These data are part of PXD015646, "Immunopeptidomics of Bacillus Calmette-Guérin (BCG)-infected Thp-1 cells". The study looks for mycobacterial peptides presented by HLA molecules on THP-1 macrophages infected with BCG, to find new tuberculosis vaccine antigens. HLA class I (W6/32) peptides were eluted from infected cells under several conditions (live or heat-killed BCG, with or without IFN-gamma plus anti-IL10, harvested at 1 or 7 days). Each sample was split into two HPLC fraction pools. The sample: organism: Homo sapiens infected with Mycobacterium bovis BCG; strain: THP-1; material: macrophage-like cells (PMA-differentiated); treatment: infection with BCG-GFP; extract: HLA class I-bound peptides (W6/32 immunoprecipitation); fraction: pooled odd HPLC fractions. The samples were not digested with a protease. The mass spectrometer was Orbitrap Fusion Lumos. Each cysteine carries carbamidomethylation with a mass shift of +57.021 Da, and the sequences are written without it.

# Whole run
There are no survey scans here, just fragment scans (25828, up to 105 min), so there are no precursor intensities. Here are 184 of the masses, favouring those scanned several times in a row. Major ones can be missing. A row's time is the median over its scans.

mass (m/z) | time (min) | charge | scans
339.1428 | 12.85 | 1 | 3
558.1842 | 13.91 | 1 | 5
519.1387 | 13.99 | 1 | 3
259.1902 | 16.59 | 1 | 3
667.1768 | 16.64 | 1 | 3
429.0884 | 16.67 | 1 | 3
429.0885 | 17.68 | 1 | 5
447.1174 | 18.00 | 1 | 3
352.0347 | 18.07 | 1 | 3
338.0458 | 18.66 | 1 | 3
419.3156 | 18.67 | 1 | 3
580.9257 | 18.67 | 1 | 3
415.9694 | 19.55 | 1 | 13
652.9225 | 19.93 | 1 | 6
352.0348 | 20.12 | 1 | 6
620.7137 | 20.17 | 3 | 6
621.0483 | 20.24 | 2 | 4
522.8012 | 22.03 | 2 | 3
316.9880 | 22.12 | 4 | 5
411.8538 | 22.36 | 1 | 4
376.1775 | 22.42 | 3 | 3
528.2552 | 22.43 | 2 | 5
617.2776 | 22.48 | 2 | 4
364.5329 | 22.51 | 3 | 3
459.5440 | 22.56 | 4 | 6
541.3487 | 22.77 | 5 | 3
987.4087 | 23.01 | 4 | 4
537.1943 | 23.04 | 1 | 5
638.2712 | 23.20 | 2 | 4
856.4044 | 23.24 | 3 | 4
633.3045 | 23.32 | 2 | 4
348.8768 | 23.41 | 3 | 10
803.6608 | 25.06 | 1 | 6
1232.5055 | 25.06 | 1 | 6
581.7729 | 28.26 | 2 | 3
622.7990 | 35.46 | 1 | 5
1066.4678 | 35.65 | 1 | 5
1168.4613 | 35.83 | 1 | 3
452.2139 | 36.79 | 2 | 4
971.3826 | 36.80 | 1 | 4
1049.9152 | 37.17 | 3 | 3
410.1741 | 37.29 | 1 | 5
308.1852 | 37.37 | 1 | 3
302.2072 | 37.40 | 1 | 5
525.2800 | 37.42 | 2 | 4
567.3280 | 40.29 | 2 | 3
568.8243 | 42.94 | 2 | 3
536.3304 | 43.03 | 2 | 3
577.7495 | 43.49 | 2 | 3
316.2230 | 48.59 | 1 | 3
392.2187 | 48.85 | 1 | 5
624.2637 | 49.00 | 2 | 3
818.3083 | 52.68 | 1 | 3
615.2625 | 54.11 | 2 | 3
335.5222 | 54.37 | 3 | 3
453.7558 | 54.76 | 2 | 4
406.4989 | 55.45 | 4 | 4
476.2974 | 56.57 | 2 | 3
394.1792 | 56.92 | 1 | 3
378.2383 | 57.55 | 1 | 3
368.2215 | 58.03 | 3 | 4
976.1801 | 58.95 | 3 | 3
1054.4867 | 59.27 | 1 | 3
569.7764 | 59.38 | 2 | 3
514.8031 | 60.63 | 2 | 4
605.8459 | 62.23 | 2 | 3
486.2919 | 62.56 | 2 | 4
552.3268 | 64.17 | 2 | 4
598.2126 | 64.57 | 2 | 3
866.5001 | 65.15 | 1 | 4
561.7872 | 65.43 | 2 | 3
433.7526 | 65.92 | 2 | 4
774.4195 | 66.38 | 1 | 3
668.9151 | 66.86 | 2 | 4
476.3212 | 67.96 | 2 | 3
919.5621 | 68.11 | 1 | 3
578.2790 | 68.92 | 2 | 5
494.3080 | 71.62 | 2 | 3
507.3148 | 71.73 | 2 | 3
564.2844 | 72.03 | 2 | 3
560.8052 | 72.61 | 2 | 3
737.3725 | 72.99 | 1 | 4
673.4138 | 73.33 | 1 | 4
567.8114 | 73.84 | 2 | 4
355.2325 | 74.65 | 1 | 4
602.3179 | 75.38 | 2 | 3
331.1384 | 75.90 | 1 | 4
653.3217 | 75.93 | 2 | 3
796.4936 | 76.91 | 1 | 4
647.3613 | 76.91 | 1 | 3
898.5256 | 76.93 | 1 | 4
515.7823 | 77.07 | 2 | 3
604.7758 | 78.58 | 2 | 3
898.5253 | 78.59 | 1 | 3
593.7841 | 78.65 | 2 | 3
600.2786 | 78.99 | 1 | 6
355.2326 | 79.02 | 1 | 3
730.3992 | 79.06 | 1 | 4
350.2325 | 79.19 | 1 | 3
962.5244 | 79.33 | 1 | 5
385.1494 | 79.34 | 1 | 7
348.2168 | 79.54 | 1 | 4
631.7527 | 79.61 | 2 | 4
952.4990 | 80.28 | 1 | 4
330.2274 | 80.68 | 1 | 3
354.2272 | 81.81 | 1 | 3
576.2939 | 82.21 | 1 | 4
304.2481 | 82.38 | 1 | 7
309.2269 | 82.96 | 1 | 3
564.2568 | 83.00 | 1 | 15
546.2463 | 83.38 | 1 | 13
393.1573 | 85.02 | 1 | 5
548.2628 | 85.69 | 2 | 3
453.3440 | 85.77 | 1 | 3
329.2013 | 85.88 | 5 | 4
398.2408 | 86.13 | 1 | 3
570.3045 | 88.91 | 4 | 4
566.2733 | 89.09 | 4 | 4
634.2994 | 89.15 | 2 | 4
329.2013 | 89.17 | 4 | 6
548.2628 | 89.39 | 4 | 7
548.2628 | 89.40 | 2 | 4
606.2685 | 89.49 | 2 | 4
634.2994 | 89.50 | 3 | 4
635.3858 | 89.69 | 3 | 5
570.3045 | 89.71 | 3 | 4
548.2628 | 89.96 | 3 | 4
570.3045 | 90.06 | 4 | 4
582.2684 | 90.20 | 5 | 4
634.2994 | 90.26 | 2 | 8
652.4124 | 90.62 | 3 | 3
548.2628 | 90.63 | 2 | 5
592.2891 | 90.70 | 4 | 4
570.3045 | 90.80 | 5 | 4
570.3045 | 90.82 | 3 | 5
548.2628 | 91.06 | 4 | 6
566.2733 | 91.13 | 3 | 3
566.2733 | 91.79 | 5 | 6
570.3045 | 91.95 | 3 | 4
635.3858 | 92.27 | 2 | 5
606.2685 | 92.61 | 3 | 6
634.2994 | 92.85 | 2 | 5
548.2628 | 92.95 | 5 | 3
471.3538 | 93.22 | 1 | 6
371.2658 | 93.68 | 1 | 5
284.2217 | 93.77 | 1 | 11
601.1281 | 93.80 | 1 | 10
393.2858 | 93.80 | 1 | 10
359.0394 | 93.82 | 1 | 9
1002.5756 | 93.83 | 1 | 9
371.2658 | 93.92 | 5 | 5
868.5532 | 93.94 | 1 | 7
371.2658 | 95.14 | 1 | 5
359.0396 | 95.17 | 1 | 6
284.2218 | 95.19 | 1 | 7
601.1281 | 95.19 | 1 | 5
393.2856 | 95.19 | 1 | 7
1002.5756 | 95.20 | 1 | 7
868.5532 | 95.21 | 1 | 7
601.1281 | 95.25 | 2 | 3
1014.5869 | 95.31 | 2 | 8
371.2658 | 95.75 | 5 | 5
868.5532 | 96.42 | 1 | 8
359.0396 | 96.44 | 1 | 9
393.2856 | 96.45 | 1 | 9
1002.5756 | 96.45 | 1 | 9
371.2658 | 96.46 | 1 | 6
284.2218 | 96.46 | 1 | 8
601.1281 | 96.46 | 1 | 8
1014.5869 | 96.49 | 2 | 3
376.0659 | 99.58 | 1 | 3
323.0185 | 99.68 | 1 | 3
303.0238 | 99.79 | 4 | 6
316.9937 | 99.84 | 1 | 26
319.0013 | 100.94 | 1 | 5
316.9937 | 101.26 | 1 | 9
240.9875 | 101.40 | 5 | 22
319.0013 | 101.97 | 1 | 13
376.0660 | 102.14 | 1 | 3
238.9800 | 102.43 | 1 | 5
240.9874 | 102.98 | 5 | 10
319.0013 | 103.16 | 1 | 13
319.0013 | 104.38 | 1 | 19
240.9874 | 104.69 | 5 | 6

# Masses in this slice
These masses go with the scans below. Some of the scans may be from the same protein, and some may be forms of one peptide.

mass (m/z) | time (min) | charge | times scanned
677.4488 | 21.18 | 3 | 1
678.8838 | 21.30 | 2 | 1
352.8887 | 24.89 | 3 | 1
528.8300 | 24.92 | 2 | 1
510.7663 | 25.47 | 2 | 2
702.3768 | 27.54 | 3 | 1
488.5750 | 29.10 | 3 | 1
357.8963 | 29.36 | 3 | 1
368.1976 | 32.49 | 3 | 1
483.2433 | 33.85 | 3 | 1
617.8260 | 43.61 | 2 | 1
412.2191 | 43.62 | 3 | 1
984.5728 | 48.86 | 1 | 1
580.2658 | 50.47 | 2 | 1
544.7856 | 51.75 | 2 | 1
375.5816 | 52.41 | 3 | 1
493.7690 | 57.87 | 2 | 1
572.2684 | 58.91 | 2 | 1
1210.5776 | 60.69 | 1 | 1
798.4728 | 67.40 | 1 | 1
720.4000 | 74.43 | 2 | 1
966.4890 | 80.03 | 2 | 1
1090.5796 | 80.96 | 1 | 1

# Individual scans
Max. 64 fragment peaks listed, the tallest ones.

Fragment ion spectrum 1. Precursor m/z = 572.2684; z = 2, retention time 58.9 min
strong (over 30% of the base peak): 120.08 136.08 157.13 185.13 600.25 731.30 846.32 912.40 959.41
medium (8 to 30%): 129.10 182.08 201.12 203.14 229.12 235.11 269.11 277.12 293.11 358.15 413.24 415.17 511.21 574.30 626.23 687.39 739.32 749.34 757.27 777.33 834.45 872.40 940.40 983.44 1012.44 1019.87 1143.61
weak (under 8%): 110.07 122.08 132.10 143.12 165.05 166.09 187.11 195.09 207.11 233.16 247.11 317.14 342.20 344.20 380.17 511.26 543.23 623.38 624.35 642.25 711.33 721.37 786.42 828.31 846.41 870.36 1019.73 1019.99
Best candidate: ALLDMGQGHMA
Certainty: near certain, 99%
Source protein: Sialoadhesin (SIGLEC1, Q9BZZ2, Homo sapiens)
Ion assignments: 358.15 y3 | 415.17 y4 | 543.23 y5 | 600.25 y6 | 731.30 y7 | 846.32 y8 | 959.41 y9 | 185.13 b2 | 413.24 b4 | 828.31 y8-H2O | 157.13 a2 | 195.09 internal GH | 201.12 internal LD-CO | 229.12 internal LD | 342.20 internal LLD | 380.17 internal GQGH | 110.07 H immonium

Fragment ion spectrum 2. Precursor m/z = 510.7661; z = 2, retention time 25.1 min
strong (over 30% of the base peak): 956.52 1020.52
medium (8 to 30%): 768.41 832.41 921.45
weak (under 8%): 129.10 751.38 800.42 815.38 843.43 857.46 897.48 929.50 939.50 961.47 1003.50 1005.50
Best candidate: RM[Oxidation]ASRVDAV
Certainty: toss-up, 60%
Source protein: Charged multivesicular body protein 1a (CHMP1A, Q9HD42, Homo sapiens), if the peptide is right
Ion assignments: 832.41 b7 | 800.42 y8-CH4SO | 768.41 b7-CH4SO | 815.38 b7-NH3 | 1020.52 precursor

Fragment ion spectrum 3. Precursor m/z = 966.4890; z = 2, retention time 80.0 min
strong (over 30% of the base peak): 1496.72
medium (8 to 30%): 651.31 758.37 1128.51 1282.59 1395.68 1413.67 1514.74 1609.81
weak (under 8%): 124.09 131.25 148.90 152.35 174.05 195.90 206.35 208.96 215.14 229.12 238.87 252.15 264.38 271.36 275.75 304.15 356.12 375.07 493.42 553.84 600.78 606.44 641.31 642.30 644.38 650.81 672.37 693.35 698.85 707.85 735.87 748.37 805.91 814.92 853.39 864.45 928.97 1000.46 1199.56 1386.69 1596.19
Best candidate: no peptide assigned

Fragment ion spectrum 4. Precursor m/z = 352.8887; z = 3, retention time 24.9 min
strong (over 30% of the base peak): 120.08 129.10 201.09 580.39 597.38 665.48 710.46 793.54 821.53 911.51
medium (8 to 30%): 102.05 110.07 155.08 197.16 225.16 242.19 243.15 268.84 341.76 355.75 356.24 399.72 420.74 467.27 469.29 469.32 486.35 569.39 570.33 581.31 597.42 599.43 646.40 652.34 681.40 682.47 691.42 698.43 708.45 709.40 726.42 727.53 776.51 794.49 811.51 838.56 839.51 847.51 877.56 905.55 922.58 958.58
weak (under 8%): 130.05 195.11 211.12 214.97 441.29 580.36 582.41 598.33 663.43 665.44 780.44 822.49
Best candidate: unidentified

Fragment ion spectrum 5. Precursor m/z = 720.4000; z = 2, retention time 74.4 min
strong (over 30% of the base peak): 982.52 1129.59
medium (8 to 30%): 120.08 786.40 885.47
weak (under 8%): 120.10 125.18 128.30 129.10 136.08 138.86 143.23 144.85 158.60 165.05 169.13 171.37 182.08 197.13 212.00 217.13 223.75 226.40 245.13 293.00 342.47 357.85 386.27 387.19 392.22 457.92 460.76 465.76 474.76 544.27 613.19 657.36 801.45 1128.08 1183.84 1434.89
Best candidate: unknown

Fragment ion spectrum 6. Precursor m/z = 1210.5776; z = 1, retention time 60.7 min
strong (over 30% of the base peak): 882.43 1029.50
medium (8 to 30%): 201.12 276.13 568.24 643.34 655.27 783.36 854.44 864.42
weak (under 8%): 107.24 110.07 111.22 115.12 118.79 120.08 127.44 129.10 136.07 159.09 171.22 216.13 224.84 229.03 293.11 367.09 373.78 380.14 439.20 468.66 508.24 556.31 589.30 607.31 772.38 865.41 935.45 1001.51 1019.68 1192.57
Best candidate: FQYESKVFY
Certainty: near certain, 99%
Source protein: 14-3-3 protein eta (YWHAH, Q04917, Homo sapiens)
Ion assignments: 556.31 y4 | 643.34 y5 | 772.38 y6 | 935.45 y7 | 276.13 b2 | 439.20 b3 | 568.24 b4 | 655.27 b5 | 783.36 b6 | 882.43 b7 | 1029.50 b8 | 864.42 b7-H2O | 865.41 b7-NH3 | 854.44 a7 | 1001.51 a8 | 1192.57 precursor-H2O | 216.13 internal SK | 293.11 internal YE | 380.14 internal YES | 508.24 internal YESK | 120.08 F immonium | 136.07 Y immonium

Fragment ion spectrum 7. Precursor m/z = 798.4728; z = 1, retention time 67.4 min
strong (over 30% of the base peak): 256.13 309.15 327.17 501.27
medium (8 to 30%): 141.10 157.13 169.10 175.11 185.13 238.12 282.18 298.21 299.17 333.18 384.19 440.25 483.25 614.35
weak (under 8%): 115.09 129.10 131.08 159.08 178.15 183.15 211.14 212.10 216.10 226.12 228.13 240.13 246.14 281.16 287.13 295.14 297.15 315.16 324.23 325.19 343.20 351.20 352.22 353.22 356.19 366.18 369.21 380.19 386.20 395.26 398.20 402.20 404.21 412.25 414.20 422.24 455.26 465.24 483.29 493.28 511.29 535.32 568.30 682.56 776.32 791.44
Best candidate: ALLPASAGV
Certainty: near certain, 98%
Source protein: Large ribosomal subunit protein uL16m (MRPL16, Q9NX20, Homo sapiens)
Ion assignments: 175.11 y2 | 246.14 y3 | 333.18 y4 | 404.21 y5 | 501.27 y6 | 614.35 y7 | 185.13 b2 | 298.21 b3 | 395.26 b4 | 228.13 y3-H2O | 315.16 y4-H2O | 386.20 y5-H2O | 483.25 y6-H2O | 535.32 b6-H2O | 157.13 a2 | 216.10 internal SAG | 238.12 internal PAS-H2O | 256.13 internal PAS | 282.18 internal LPA | 287.13 internal ASAG | 324.23 internal LLP | 327.17 internal PASA | 369.21 internal LPAS | 384.19 internal PASAG

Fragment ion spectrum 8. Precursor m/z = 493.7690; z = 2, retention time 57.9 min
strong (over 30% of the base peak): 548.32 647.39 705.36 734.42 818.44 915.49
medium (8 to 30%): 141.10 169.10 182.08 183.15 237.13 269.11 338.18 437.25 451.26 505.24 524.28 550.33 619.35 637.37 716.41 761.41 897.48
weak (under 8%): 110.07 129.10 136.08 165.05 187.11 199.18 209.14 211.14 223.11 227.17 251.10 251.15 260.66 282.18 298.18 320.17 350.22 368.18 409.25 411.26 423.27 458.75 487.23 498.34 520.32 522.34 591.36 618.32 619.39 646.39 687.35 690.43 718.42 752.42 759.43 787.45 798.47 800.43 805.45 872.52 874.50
Best candidate: APISLHVSY
Certainty: near certain, 99%
Source protein: Sialoadhesin (SIGLEC1, Q9BZZ2, Homo sapiens)
Ion assignments: 182.08 y1 | 269.11 y2 | 368.18 y3 | 505.24 y4 | 618.32 y5 | 705.36 y6 | 818.44 y7 | 915.49 y8 | 169.10 b2 | 282.18 b3 | 619.35 b6 | 718.42 b7 | 805.45 b8 | 251.10 y2-H2O | 487.23 y4-H2O | 687.35 y6-H2O | 800.43 y7-H2O | 897.48 y8-H2O | 787.45 b8-H2O | 141.10 a2 | 591.36 a6 | 690.43 a7 | 183.15 internal PI-CO | 187.11 internal VS | 209.14 internal HV-CO | 211.14 internal PI | 237.13 internal HV | 251.15 internal LH | 298.18 internal PIS | 320.17 internal SLH-H2O | 338.18 internal SLH | 350.22 internal LHV | 411.26 internal PISL | 437.25 internal SLHV | 451.26 internal ISLH | 548.32 internal PISLH | 647.39 internal PISLHV | 110.07 H immonium | 136.08 Y immonium

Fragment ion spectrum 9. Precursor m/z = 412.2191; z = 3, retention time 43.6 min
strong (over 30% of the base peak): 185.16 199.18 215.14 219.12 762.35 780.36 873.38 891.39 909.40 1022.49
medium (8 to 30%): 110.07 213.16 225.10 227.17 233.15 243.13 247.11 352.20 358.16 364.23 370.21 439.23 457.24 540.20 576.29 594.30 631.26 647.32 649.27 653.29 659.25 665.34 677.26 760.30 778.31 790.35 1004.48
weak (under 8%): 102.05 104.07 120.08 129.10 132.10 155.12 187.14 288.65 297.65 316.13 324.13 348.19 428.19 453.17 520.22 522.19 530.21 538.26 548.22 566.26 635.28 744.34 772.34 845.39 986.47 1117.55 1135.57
Best candidate: VLLEDAHSHTL
Certainty: near certain, 99%
Source protein: Sialoadhesin (SIGLEC1, Q9BZZ2, Homo sapiens)
Ion assignments: 132.10 y1 | 233.15 y2 | 370.21 y3 | 457.24 y4 | 594.30 y5 | 297.65 y5++ | 665.34 y6 | 780.36 y7 | 909.40 y8 | 1022.49 y9 | 1135.57 y10 | 213.16 b2 | 215.14 y2-H2O | 352.20 y3-H2O | 439.23 y4-H2O | 576.29 y5-H2O | 288.65 y5-H2O++ | 647.32 y6-H2O | 762.35 y7-H2O | 891.39 y8-H2O | 1004.48 y9-H2O | 1117.55 y10-H2O | 185.16 a2 | 199.18 internal LL-CO | 225.10 internal HS | 227.17 internal LL | 243.13 internal LE | 324.13 internal DAH | 358.16 internal LED | 453.17 internal EDAH | 102.05 E immonium | 110.07 H immonium

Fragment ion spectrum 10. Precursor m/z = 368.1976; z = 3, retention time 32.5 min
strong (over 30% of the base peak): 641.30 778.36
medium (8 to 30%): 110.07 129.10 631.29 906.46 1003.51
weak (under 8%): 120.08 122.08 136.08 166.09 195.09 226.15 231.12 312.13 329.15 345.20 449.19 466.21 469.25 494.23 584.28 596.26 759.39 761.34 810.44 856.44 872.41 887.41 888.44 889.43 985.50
Best candidate: VPKHGDRFF
Certainty: near certain, 99%
Source protein: Arylamine N-acetyltransferase 1 (NAT1, P18440, Homo sapiens)
Ion assignments: 166.09 y1 | 469.25 y3 | 584.28 y4 | 641.30 y5 | 778.36 y6 | 906.46 y7 | 1003.51 y8 | 761.34 y6-NH3 | 888.44 y7-H2O | 889.43 y7-NH3 | 985.50 y8-H2O | 195.09 internal HG | 226.15 internal PK | 329.15 internal GDR | 466.21 internal HGDR | 110.07 H immonium | 120.08 F immonium

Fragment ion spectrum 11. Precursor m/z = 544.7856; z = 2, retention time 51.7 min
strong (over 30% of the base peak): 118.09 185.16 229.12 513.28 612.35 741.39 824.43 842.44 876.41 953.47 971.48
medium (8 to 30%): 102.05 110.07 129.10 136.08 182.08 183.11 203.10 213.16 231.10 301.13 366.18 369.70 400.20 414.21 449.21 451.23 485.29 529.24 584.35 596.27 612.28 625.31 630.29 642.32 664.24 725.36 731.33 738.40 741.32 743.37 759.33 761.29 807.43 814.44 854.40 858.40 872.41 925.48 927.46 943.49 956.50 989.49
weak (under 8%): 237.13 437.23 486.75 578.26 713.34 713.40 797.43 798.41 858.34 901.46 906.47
Best candidate: VLYHVETEV
Certainty: near certain, 99%
Source protein: Set1/Ash2 histone methyltransferase complex subunit ASH2 (ASH2L, Q9UBL3, Homo sapiens)
Ion assignments: 118.09 y1 | 713.34 y6 | 876.41 y7 | 989.49 y8 | 213.16 b2 | 513.28 b4 | 612.35 b5 | 741.39 b6 | 842.44 b7 | 971.48 b8 | 229.12 y2-H2O | 858.40 y7-H2O | 824.43 b7-H2O | 953.47 b8-H2O | 185.16 a2 | 485.29 a4 | 584.35 a5 | 713.40 a6 | 814.44 a7 | 943.49 a8 | 203.10 internal ET-CO | 231.10 internal ET | 237.13 internal HV | 301.13 internal YH | 366.18 internal HVE | 400.20 internal YHV | 414.21 internal LYH | 529.24 internal YHVE | 102.05 E immonium | 110.07 H immonium | 136.08 Y immonium

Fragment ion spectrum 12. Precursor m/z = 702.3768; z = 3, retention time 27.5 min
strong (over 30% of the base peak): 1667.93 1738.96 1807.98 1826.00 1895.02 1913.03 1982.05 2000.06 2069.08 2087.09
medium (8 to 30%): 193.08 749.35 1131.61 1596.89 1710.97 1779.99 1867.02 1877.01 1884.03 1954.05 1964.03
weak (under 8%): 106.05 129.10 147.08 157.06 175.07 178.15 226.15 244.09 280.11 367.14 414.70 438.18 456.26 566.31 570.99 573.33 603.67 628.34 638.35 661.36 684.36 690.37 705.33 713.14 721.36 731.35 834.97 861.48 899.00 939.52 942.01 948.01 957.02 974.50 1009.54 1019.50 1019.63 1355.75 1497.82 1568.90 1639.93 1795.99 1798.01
Best candidate: GFREGTTPKPKRAAVAASSSS
Certainty: near certain, 99%
Source protein: Large ribosomal subunit protein eL37 (RPL37, P61927, Homo sapiens)
Ion assignments: 106.05 y1 | 193.08 y2 | 280.11 y3 | 367.14 y4 | 438.18 y5 | 1131.61 y12 | 566.31 y12++ | 749.35 b7 | 974.50 b9 | 1355.75 b12 | 1497.82 b14 | 1596.89 b15 | 1667.93 b16 | 1738.96 b17 | 1826.00 b18 | 1913.03 b19 | 957.02 b19++ | 2000.06 b20 | 175.07 y2-H2O | 942.01 y19-H2O++ | 731.35 b7-H2O | 414.70 b8-H2O++ | 861.48 b17-NH3++ | 1807.98 b18-H2O | 1895.02 b19-H2O | 948.01 b19-H2O++ | 1982.05 b20-H2O | 721.36 a7 | 1568.90 a15 | 1639.93 a16 | 1710.97 a17 | 1798.01 a18 | 226.15 internal PK

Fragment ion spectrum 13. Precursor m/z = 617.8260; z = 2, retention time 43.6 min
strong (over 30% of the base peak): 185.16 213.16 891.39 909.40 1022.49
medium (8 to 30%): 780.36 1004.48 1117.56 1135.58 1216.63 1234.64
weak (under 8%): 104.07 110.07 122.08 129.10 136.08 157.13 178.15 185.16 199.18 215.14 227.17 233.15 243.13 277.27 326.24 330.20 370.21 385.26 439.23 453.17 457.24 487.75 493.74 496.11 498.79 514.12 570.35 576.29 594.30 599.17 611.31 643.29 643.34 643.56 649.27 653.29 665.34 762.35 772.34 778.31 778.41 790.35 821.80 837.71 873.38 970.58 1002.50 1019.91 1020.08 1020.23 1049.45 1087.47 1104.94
The same neutral mass as scan 9, at another charge and at about the same time. Recurring here: that scan's y3, y4, y5, y6, y7, y8, y9 and y10.
Best candidate: VLLEDAHSHTL
Certainty: near certain, 99%
Source protein: Sialoadhesin (SIGLEC1, Q9BZZ2, Homo sapiens)
Ion assignments: 233.15 y2 | 370.21 y3 | 457.24 y4 | 594.30 y5 | 665.34 y6 | 780.36 y7 | 909.40 y8 | 1022.49 y9 | 1135.58 y10 | 213.16 b2 | 326.24 b3 | 778.41 b7 | 1002.50 b9 | 215.14 y2-H2O | 439.23 y4-H2O | 576.29 y5-H2O | 762.35 y7-H2O | 891.39 y8-H2O | 1004.48 y9-H2O | 1117.56 y10-H2O | 185.16 a2 | 1234.64 precursor | 199.18 internal LL-CO | 227.17 internal LL | 243.13 internal LE | 453.17 internal EDAH | 110.07 H immonium

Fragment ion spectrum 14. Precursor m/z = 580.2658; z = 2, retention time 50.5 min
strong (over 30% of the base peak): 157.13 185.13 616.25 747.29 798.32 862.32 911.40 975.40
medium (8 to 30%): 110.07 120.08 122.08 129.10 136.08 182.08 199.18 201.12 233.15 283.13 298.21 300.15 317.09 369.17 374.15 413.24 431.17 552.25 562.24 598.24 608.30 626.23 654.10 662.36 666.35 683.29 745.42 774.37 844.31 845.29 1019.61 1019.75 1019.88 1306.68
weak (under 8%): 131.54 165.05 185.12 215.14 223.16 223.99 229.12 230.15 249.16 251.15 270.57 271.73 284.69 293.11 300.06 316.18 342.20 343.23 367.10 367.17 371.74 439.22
Compared with scan 1, the neutral mass is about 15.99 Da heavier. Shared peaks include that scan's b2 and b4. Moved by the same mass: that scan's y3 to 374.15, y4 to 431.17, y6 to 616.25, y7 to 747.29, y8 to 862.32.
Best candidate: ALLDMGQGHM[Oxidation]A
Certainty: near certain, 99%
Source protein: Sialoadhesin (SIGLEC1, Q9BZZ2, Homo sapiens)
Ion assignments: 374.15 y3 | 431.17 y4 | 616.25 y6 | 747.29 y7 | 862.32 y8 | 975.40 y9 | 185.13 b2 | 298.21 b3 | 413.24 b4 | 367.17 y4-CH4SO | 552.25 y6-CH4SO | 683.29 y7-CH4SO | 798.32 y8-CH4SO | 844.31 y8-H2O | 845.29 y8-NH3 | 911.40 y9-CH4SO | 157.13 a2 | 201.12 internal LD-CO | 229.12 internal LD | 342.20 internal LLD | 110.07 H immonium

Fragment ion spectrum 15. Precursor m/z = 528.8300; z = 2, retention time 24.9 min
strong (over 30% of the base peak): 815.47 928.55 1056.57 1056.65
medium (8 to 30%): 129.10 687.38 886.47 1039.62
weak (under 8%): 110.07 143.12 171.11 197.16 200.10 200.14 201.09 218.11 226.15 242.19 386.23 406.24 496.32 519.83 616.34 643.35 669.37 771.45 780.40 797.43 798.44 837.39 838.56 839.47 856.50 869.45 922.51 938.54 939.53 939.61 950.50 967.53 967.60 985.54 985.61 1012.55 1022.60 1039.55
Best candidate: KLKARIQEA
Certainty: near certain, 99%
Source protein: Nuclear pore membrane glycoprotein 210 (NUP210, Q8TEM1, Homo sapiens)
Ion assignments: 616.34 y5 | 687.38 y6 | 815.47 y7 | 928.55 y8 | 242.19 b2 | 838.56 b7 | 967.60 b8 | 201.09 y2-H2O | 669.37 y6-H2O | 798.44 y7-NH3 | 939.61 a8 | 519.83 precursor-H2O++ | 1056.65 precursor

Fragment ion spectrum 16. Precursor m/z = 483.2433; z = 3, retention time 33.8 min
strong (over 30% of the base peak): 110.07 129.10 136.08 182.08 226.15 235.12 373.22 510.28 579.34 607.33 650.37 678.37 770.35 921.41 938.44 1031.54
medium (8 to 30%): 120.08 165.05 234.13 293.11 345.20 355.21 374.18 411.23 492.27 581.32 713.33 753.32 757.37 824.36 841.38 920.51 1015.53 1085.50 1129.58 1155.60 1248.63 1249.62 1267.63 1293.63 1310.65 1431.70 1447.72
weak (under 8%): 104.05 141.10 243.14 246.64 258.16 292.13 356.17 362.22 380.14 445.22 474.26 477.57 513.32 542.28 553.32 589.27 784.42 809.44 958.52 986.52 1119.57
Best candidate: HPKFPAGGKMSQY
Certainty: near certain, 99%
Source protein: NADH-cytochrome b5 reductase 3 (CYB5R3, P00387, Homo sapiens)
Ion assignments: 182.08 y1 | 713.33 y6 | 770.35 y7 | 841.38 y8 | 938.44 y9 | 1085.50 y10 | 1310.65 y12 | 235.12 b2 | 510.28 b4 | 607.33 b5 | 678.37 b6 | 920.51 b9 | 292.13 y2-H2O | 293.11 y2-NH3 | 380.14 y3-NH3 | 753.32 y7-NH3 | 824.36 y8-NH3 | 921.41 y9-NH3 | 1293.63 y12-NH3 | 345.20 b3-H2O | 492.27 b4-H2O | 246.64 b4-H2O++ | 1248.63 b12-H2O | 1249.62 b12-NH3 | 579.34 a5 | 650.37 a6 | 477.57 precursor-NH3+++ | 226.15 internal PK | 243.14 internal GGK | 373.22 internal PKF | 374.18 internal GGKM | 411.23 internal PAGGK | 542.28 internal PAGGKM | 104.05 M immonium | 110.07 H immonium | 120.08 F immonium | 136.08 Y immonium

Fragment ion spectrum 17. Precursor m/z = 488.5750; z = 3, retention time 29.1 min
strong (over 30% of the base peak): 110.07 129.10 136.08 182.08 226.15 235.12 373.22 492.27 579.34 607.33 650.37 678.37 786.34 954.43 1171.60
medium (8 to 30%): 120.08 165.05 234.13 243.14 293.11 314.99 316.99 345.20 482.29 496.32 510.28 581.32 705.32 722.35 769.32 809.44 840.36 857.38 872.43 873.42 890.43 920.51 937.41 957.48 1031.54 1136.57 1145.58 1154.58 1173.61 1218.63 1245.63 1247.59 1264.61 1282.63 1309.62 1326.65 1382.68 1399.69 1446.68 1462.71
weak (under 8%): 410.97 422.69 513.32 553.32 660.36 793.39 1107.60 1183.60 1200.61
Relative to scan 16, this peptide measures about 16.00 Da heavier. Recurring here: scan 16's b2, b4, b5, b6, b9 and y1. Moved by the same mass: scan 16's y7 to 786.34, y8 to 857.38, y9 to 954.43, y12 to 1326.65.
Best candidate: HPKFPAGGKM[Oxidation]SQY
Certainty: near certain, 99%
Source protein: NADH-cytochrome b5 reductase 3 (CYB5R3, P00387, Homo sapiens)
Ion assignments: 182.08 y1 | 786.34 y7 | 857.38 y8 | 954.43 y9 | 1326.65 y12 | 235.12 b2 | 510.28 b4 | 607.33 b5 | 678.37 b6 | 920.51 b9 | 1154.58 b11 | 1282.63 b12 | 293.11 y2-NH3 | 722.35 y7-CH4SO | 769.32 y7-NH3 | 793.39 y8-CH4SO | 840.36 y8-NH3 | 890.43 y9-CH4SO | 937.41 y9-NH3 | 1309.62 y12-NH3 | 345.20 b3-H2O | 492.27 b4-H2O | 660.36 b6-H2O | 1136.57 b11-H2O | 1218.63 b12-CH4SO | 1264.61 b12-H2O | 482.29 a4 | 579.34 a5 | 650.37 a6 | 226.15 internal PK | 243.14 internal GGK | 373.22 internal PKF | 110.07 H immonium | 120.08 F immonium | 136.08 Y immonium

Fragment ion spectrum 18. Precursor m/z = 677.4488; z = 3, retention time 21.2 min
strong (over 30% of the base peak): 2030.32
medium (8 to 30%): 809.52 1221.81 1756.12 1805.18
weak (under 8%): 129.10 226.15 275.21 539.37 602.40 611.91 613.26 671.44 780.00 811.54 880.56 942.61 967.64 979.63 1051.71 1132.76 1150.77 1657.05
Best candidate: no reliable match

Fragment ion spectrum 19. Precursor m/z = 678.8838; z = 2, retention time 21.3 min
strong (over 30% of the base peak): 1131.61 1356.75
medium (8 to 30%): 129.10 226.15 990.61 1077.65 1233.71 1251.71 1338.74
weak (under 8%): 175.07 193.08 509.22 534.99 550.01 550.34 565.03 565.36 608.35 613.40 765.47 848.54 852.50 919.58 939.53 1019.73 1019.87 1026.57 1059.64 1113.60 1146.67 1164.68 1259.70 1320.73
Compared with scan 12, the neutral mass is about 748.36 Da lighter. The peaks in common include scan 12's y2 and y12. Moved by the same mass: scan 12's b9 to 226.15 (b2 here), b15 to 848.54 (b8 here), b16 to 919.58 (b9 here), b17 to 990.61 (b10 here), b18 to 1077.65 (b11 here).
Best candidate: PKPKRAAVAASSSS
Certainty: near certain, 99%
Source protein: Large ribosomal subunit protein eL37 (RPL37, P61927, Homo sapiens)
Ion assignments: 193.08 y2 | 509.22 y6 | 1131.61 y12 | 1259.70 y13 | 226.15 b2 | 848.54 b8 | 919.58 b9 | 990.61 b10 | 1077.65 b11 | 1164.68 b12 | 1251.71 b13 | 175.07 y2-H2O | 1113.60 y12-H2O | 1059.64 b11-H2O | 1146.67 b12-H2O | 1233.71 b13-H2O | 1356.75 precursor

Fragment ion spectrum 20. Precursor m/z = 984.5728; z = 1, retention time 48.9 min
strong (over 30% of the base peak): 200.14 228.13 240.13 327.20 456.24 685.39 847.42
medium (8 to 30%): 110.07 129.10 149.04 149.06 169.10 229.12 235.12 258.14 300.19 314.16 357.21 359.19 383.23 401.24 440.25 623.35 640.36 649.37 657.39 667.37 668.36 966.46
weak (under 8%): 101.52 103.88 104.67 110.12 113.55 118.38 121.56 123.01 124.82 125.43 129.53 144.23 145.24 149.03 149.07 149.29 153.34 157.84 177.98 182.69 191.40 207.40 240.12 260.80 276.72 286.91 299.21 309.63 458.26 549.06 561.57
Best candidate: NLVEKTPAL
Certainty: near certain, 98%
Source protein: ATP synthase F(0) complex subunit g, mitochondrial (ATP5MG, O75964, Homo sapiens) (or a close relative)
Ion assignments: 300.19 y3 | 401.24 y4 | 228.13 b2 | 327.20 b3 | 456.24 b4 | 685.39 b6 | 383.23 y4-H2O | 640.36 y6-H2O | 667.37 b6-H2O | 668.36 b6-NH3 | 200.14 a2 | 299.21 a3 | 657.39 a6 | 169.10 internal PA | 229.12 internal VE | 240.13 internal EK-H2O | 258.14 internal EK | 357.21 internal VEK | 359.19 internal EKT | 458.26 internal VEKT

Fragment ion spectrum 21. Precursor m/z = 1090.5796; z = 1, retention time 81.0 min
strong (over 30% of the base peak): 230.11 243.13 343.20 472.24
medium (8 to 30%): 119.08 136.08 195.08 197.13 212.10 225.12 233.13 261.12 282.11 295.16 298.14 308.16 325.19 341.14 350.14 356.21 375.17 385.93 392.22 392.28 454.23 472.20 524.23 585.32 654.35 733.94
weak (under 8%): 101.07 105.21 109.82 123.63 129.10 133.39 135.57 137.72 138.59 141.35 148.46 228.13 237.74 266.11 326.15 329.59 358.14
Best candidate: TQIELNPYL
Certainty: near certain, 99%
Source protein: Protein TALPID3 (KIAA0586, Q9BVV6, Homo sapiens)
Ion assignments: 295.16 y2 | 392.22 y3 | 230.11 b2 | 343.20 b3 | 472.24 b4 | 585.32 b5 | 454.23 b4-H2O | 212.10 internal NP | 225.12 internal IE-H2O | 228.13 internal LN | 233.13 internal PY-CO | 243.13 internal IE | 261.12 internal PY | 325.19 internal LNP | 356.21 internal IEL | 375.17 internal NPY | 101.07 Q immonium | 136.08 Y immonium

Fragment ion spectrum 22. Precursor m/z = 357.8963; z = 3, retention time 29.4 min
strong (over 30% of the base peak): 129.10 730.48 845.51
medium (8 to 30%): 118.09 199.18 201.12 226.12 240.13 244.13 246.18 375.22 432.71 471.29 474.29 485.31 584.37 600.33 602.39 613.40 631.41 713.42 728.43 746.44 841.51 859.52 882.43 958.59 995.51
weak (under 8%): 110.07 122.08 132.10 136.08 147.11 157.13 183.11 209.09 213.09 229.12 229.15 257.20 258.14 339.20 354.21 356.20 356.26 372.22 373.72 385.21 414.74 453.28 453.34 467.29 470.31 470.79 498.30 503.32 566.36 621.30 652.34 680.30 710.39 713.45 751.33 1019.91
Best candidate: not identified

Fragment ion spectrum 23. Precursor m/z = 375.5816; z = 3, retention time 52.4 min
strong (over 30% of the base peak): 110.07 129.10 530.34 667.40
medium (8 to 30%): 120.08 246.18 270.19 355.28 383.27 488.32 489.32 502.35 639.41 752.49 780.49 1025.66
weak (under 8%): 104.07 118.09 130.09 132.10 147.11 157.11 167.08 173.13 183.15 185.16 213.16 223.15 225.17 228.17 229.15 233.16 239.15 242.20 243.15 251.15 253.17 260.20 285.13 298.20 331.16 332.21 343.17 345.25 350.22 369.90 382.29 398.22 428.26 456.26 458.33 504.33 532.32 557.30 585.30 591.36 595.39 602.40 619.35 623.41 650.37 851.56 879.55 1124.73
Best candidate: RLIFHLVKV
Certainty: near certain, 99%
Source protein: Unconventional myosin-IXb (MYO9B, Q13459, Homo sapiens)
Ion assignments: 118.09 y1 | 246.18 y2 | 345.25 y3 | 173.13 y3++ | 458.33 y4 | 595.39 y5 | 298.20 y5++ | 270.19 b2 | 383.27 b3 | 530.34 b4 | 667.40 b5 | 780.49 b6 | 879.55 b7 | 504.33 b8++ | 228.17 y2-H2O | 229.15 y2-NH3 | 253.17 b2-NH3 | 650.37 b5-NH3 | 242.20 a2 | 355.28 a3 | 502.35 a4 | 639.41 a5 | 752.49 a6 | 851.56 a7 | 369.90 precursor-NH3+++ | 1124.73 precursor | 185.16 internal LV-CO | 213.16 internal LV | 223.15 internal HL-CO | 251.15 internal HL | 285.13 internal FH | 350.22 internal HLV | 398.22 internal IFH | 110.07 H immonium | 120.08 F immonium

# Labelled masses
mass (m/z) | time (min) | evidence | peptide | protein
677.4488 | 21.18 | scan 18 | unknown | -
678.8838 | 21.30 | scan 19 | PKPKRAAVAASSSS | RPL37
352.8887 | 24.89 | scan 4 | unknown | -
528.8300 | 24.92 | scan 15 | KLKARIQEA | NUP210
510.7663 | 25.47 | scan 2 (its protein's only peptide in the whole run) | RM[Oxidation]ASRVDAV (uncertain) | CHMP1A, if the peptide is right (rests on one peptide)
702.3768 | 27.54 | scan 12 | GFREGTTPKPKRAAVAASSSS | RPL37
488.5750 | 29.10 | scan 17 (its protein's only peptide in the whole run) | HPKFPAGGKM[Oxidation]SQY | CYB5R3 (rests on one peptide)
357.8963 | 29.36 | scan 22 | unknown | -
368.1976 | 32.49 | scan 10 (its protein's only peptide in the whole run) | VPKHGDRFF | NAT1 (rests on one peptide)
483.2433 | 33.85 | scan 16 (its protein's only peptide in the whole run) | HPKFPAGGKMSQY | CYB5R3 (rests on one peptide)
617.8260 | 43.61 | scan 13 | VLLEDAHSHTL | SIGLEC1
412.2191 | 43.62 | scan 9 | VLLEDAHSHTL | SIGLEC1
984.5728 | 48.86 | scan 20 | NLVEKTPAL | ATP5MG (or a close relative)
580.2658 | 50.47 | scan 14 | ALLDMGQGHM[Oxidation]A | SIGLEC1
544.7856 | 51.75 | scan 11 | VLYHVETEV | ASH2L
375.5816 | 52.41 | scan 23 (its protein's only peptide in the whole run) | RLIFHLVKV | MYO9B (rests on one peptide)
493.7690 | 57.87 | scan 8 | APISLHVSY | SIGLEC1
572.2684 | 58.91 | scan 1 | ALLDMGQGHMA | SIGLEC1
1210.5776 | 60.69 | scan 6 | FQYESKVFY | YWHAH
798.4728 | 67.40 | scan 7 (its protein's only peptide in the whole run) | ALLPASAGV | MRPL16 (rests on one peptide)
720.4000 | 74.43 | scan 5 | unknown | -
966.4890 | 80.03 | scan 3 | unknown | -
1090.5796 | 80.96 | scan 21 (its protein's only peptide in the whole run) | TQIELNPYL | KIAA0586 (rests on one peptide)

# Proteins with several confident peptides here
- Scans 1, 8, 9, 13 and 14: 3 peptides of Sialoadhesin (SIGLEC1, Q9BZZ2, Homo sapiens). These scans cover residues 365-375, 803-813 and 974-982 of its 1709 residues.
- Scans 12 and 19: 2 peptides of Large ribosomal subunit protein eL37 (RPL37, P61927, Homo sapiens). These scans cover residues 77-97 of its 97 residues.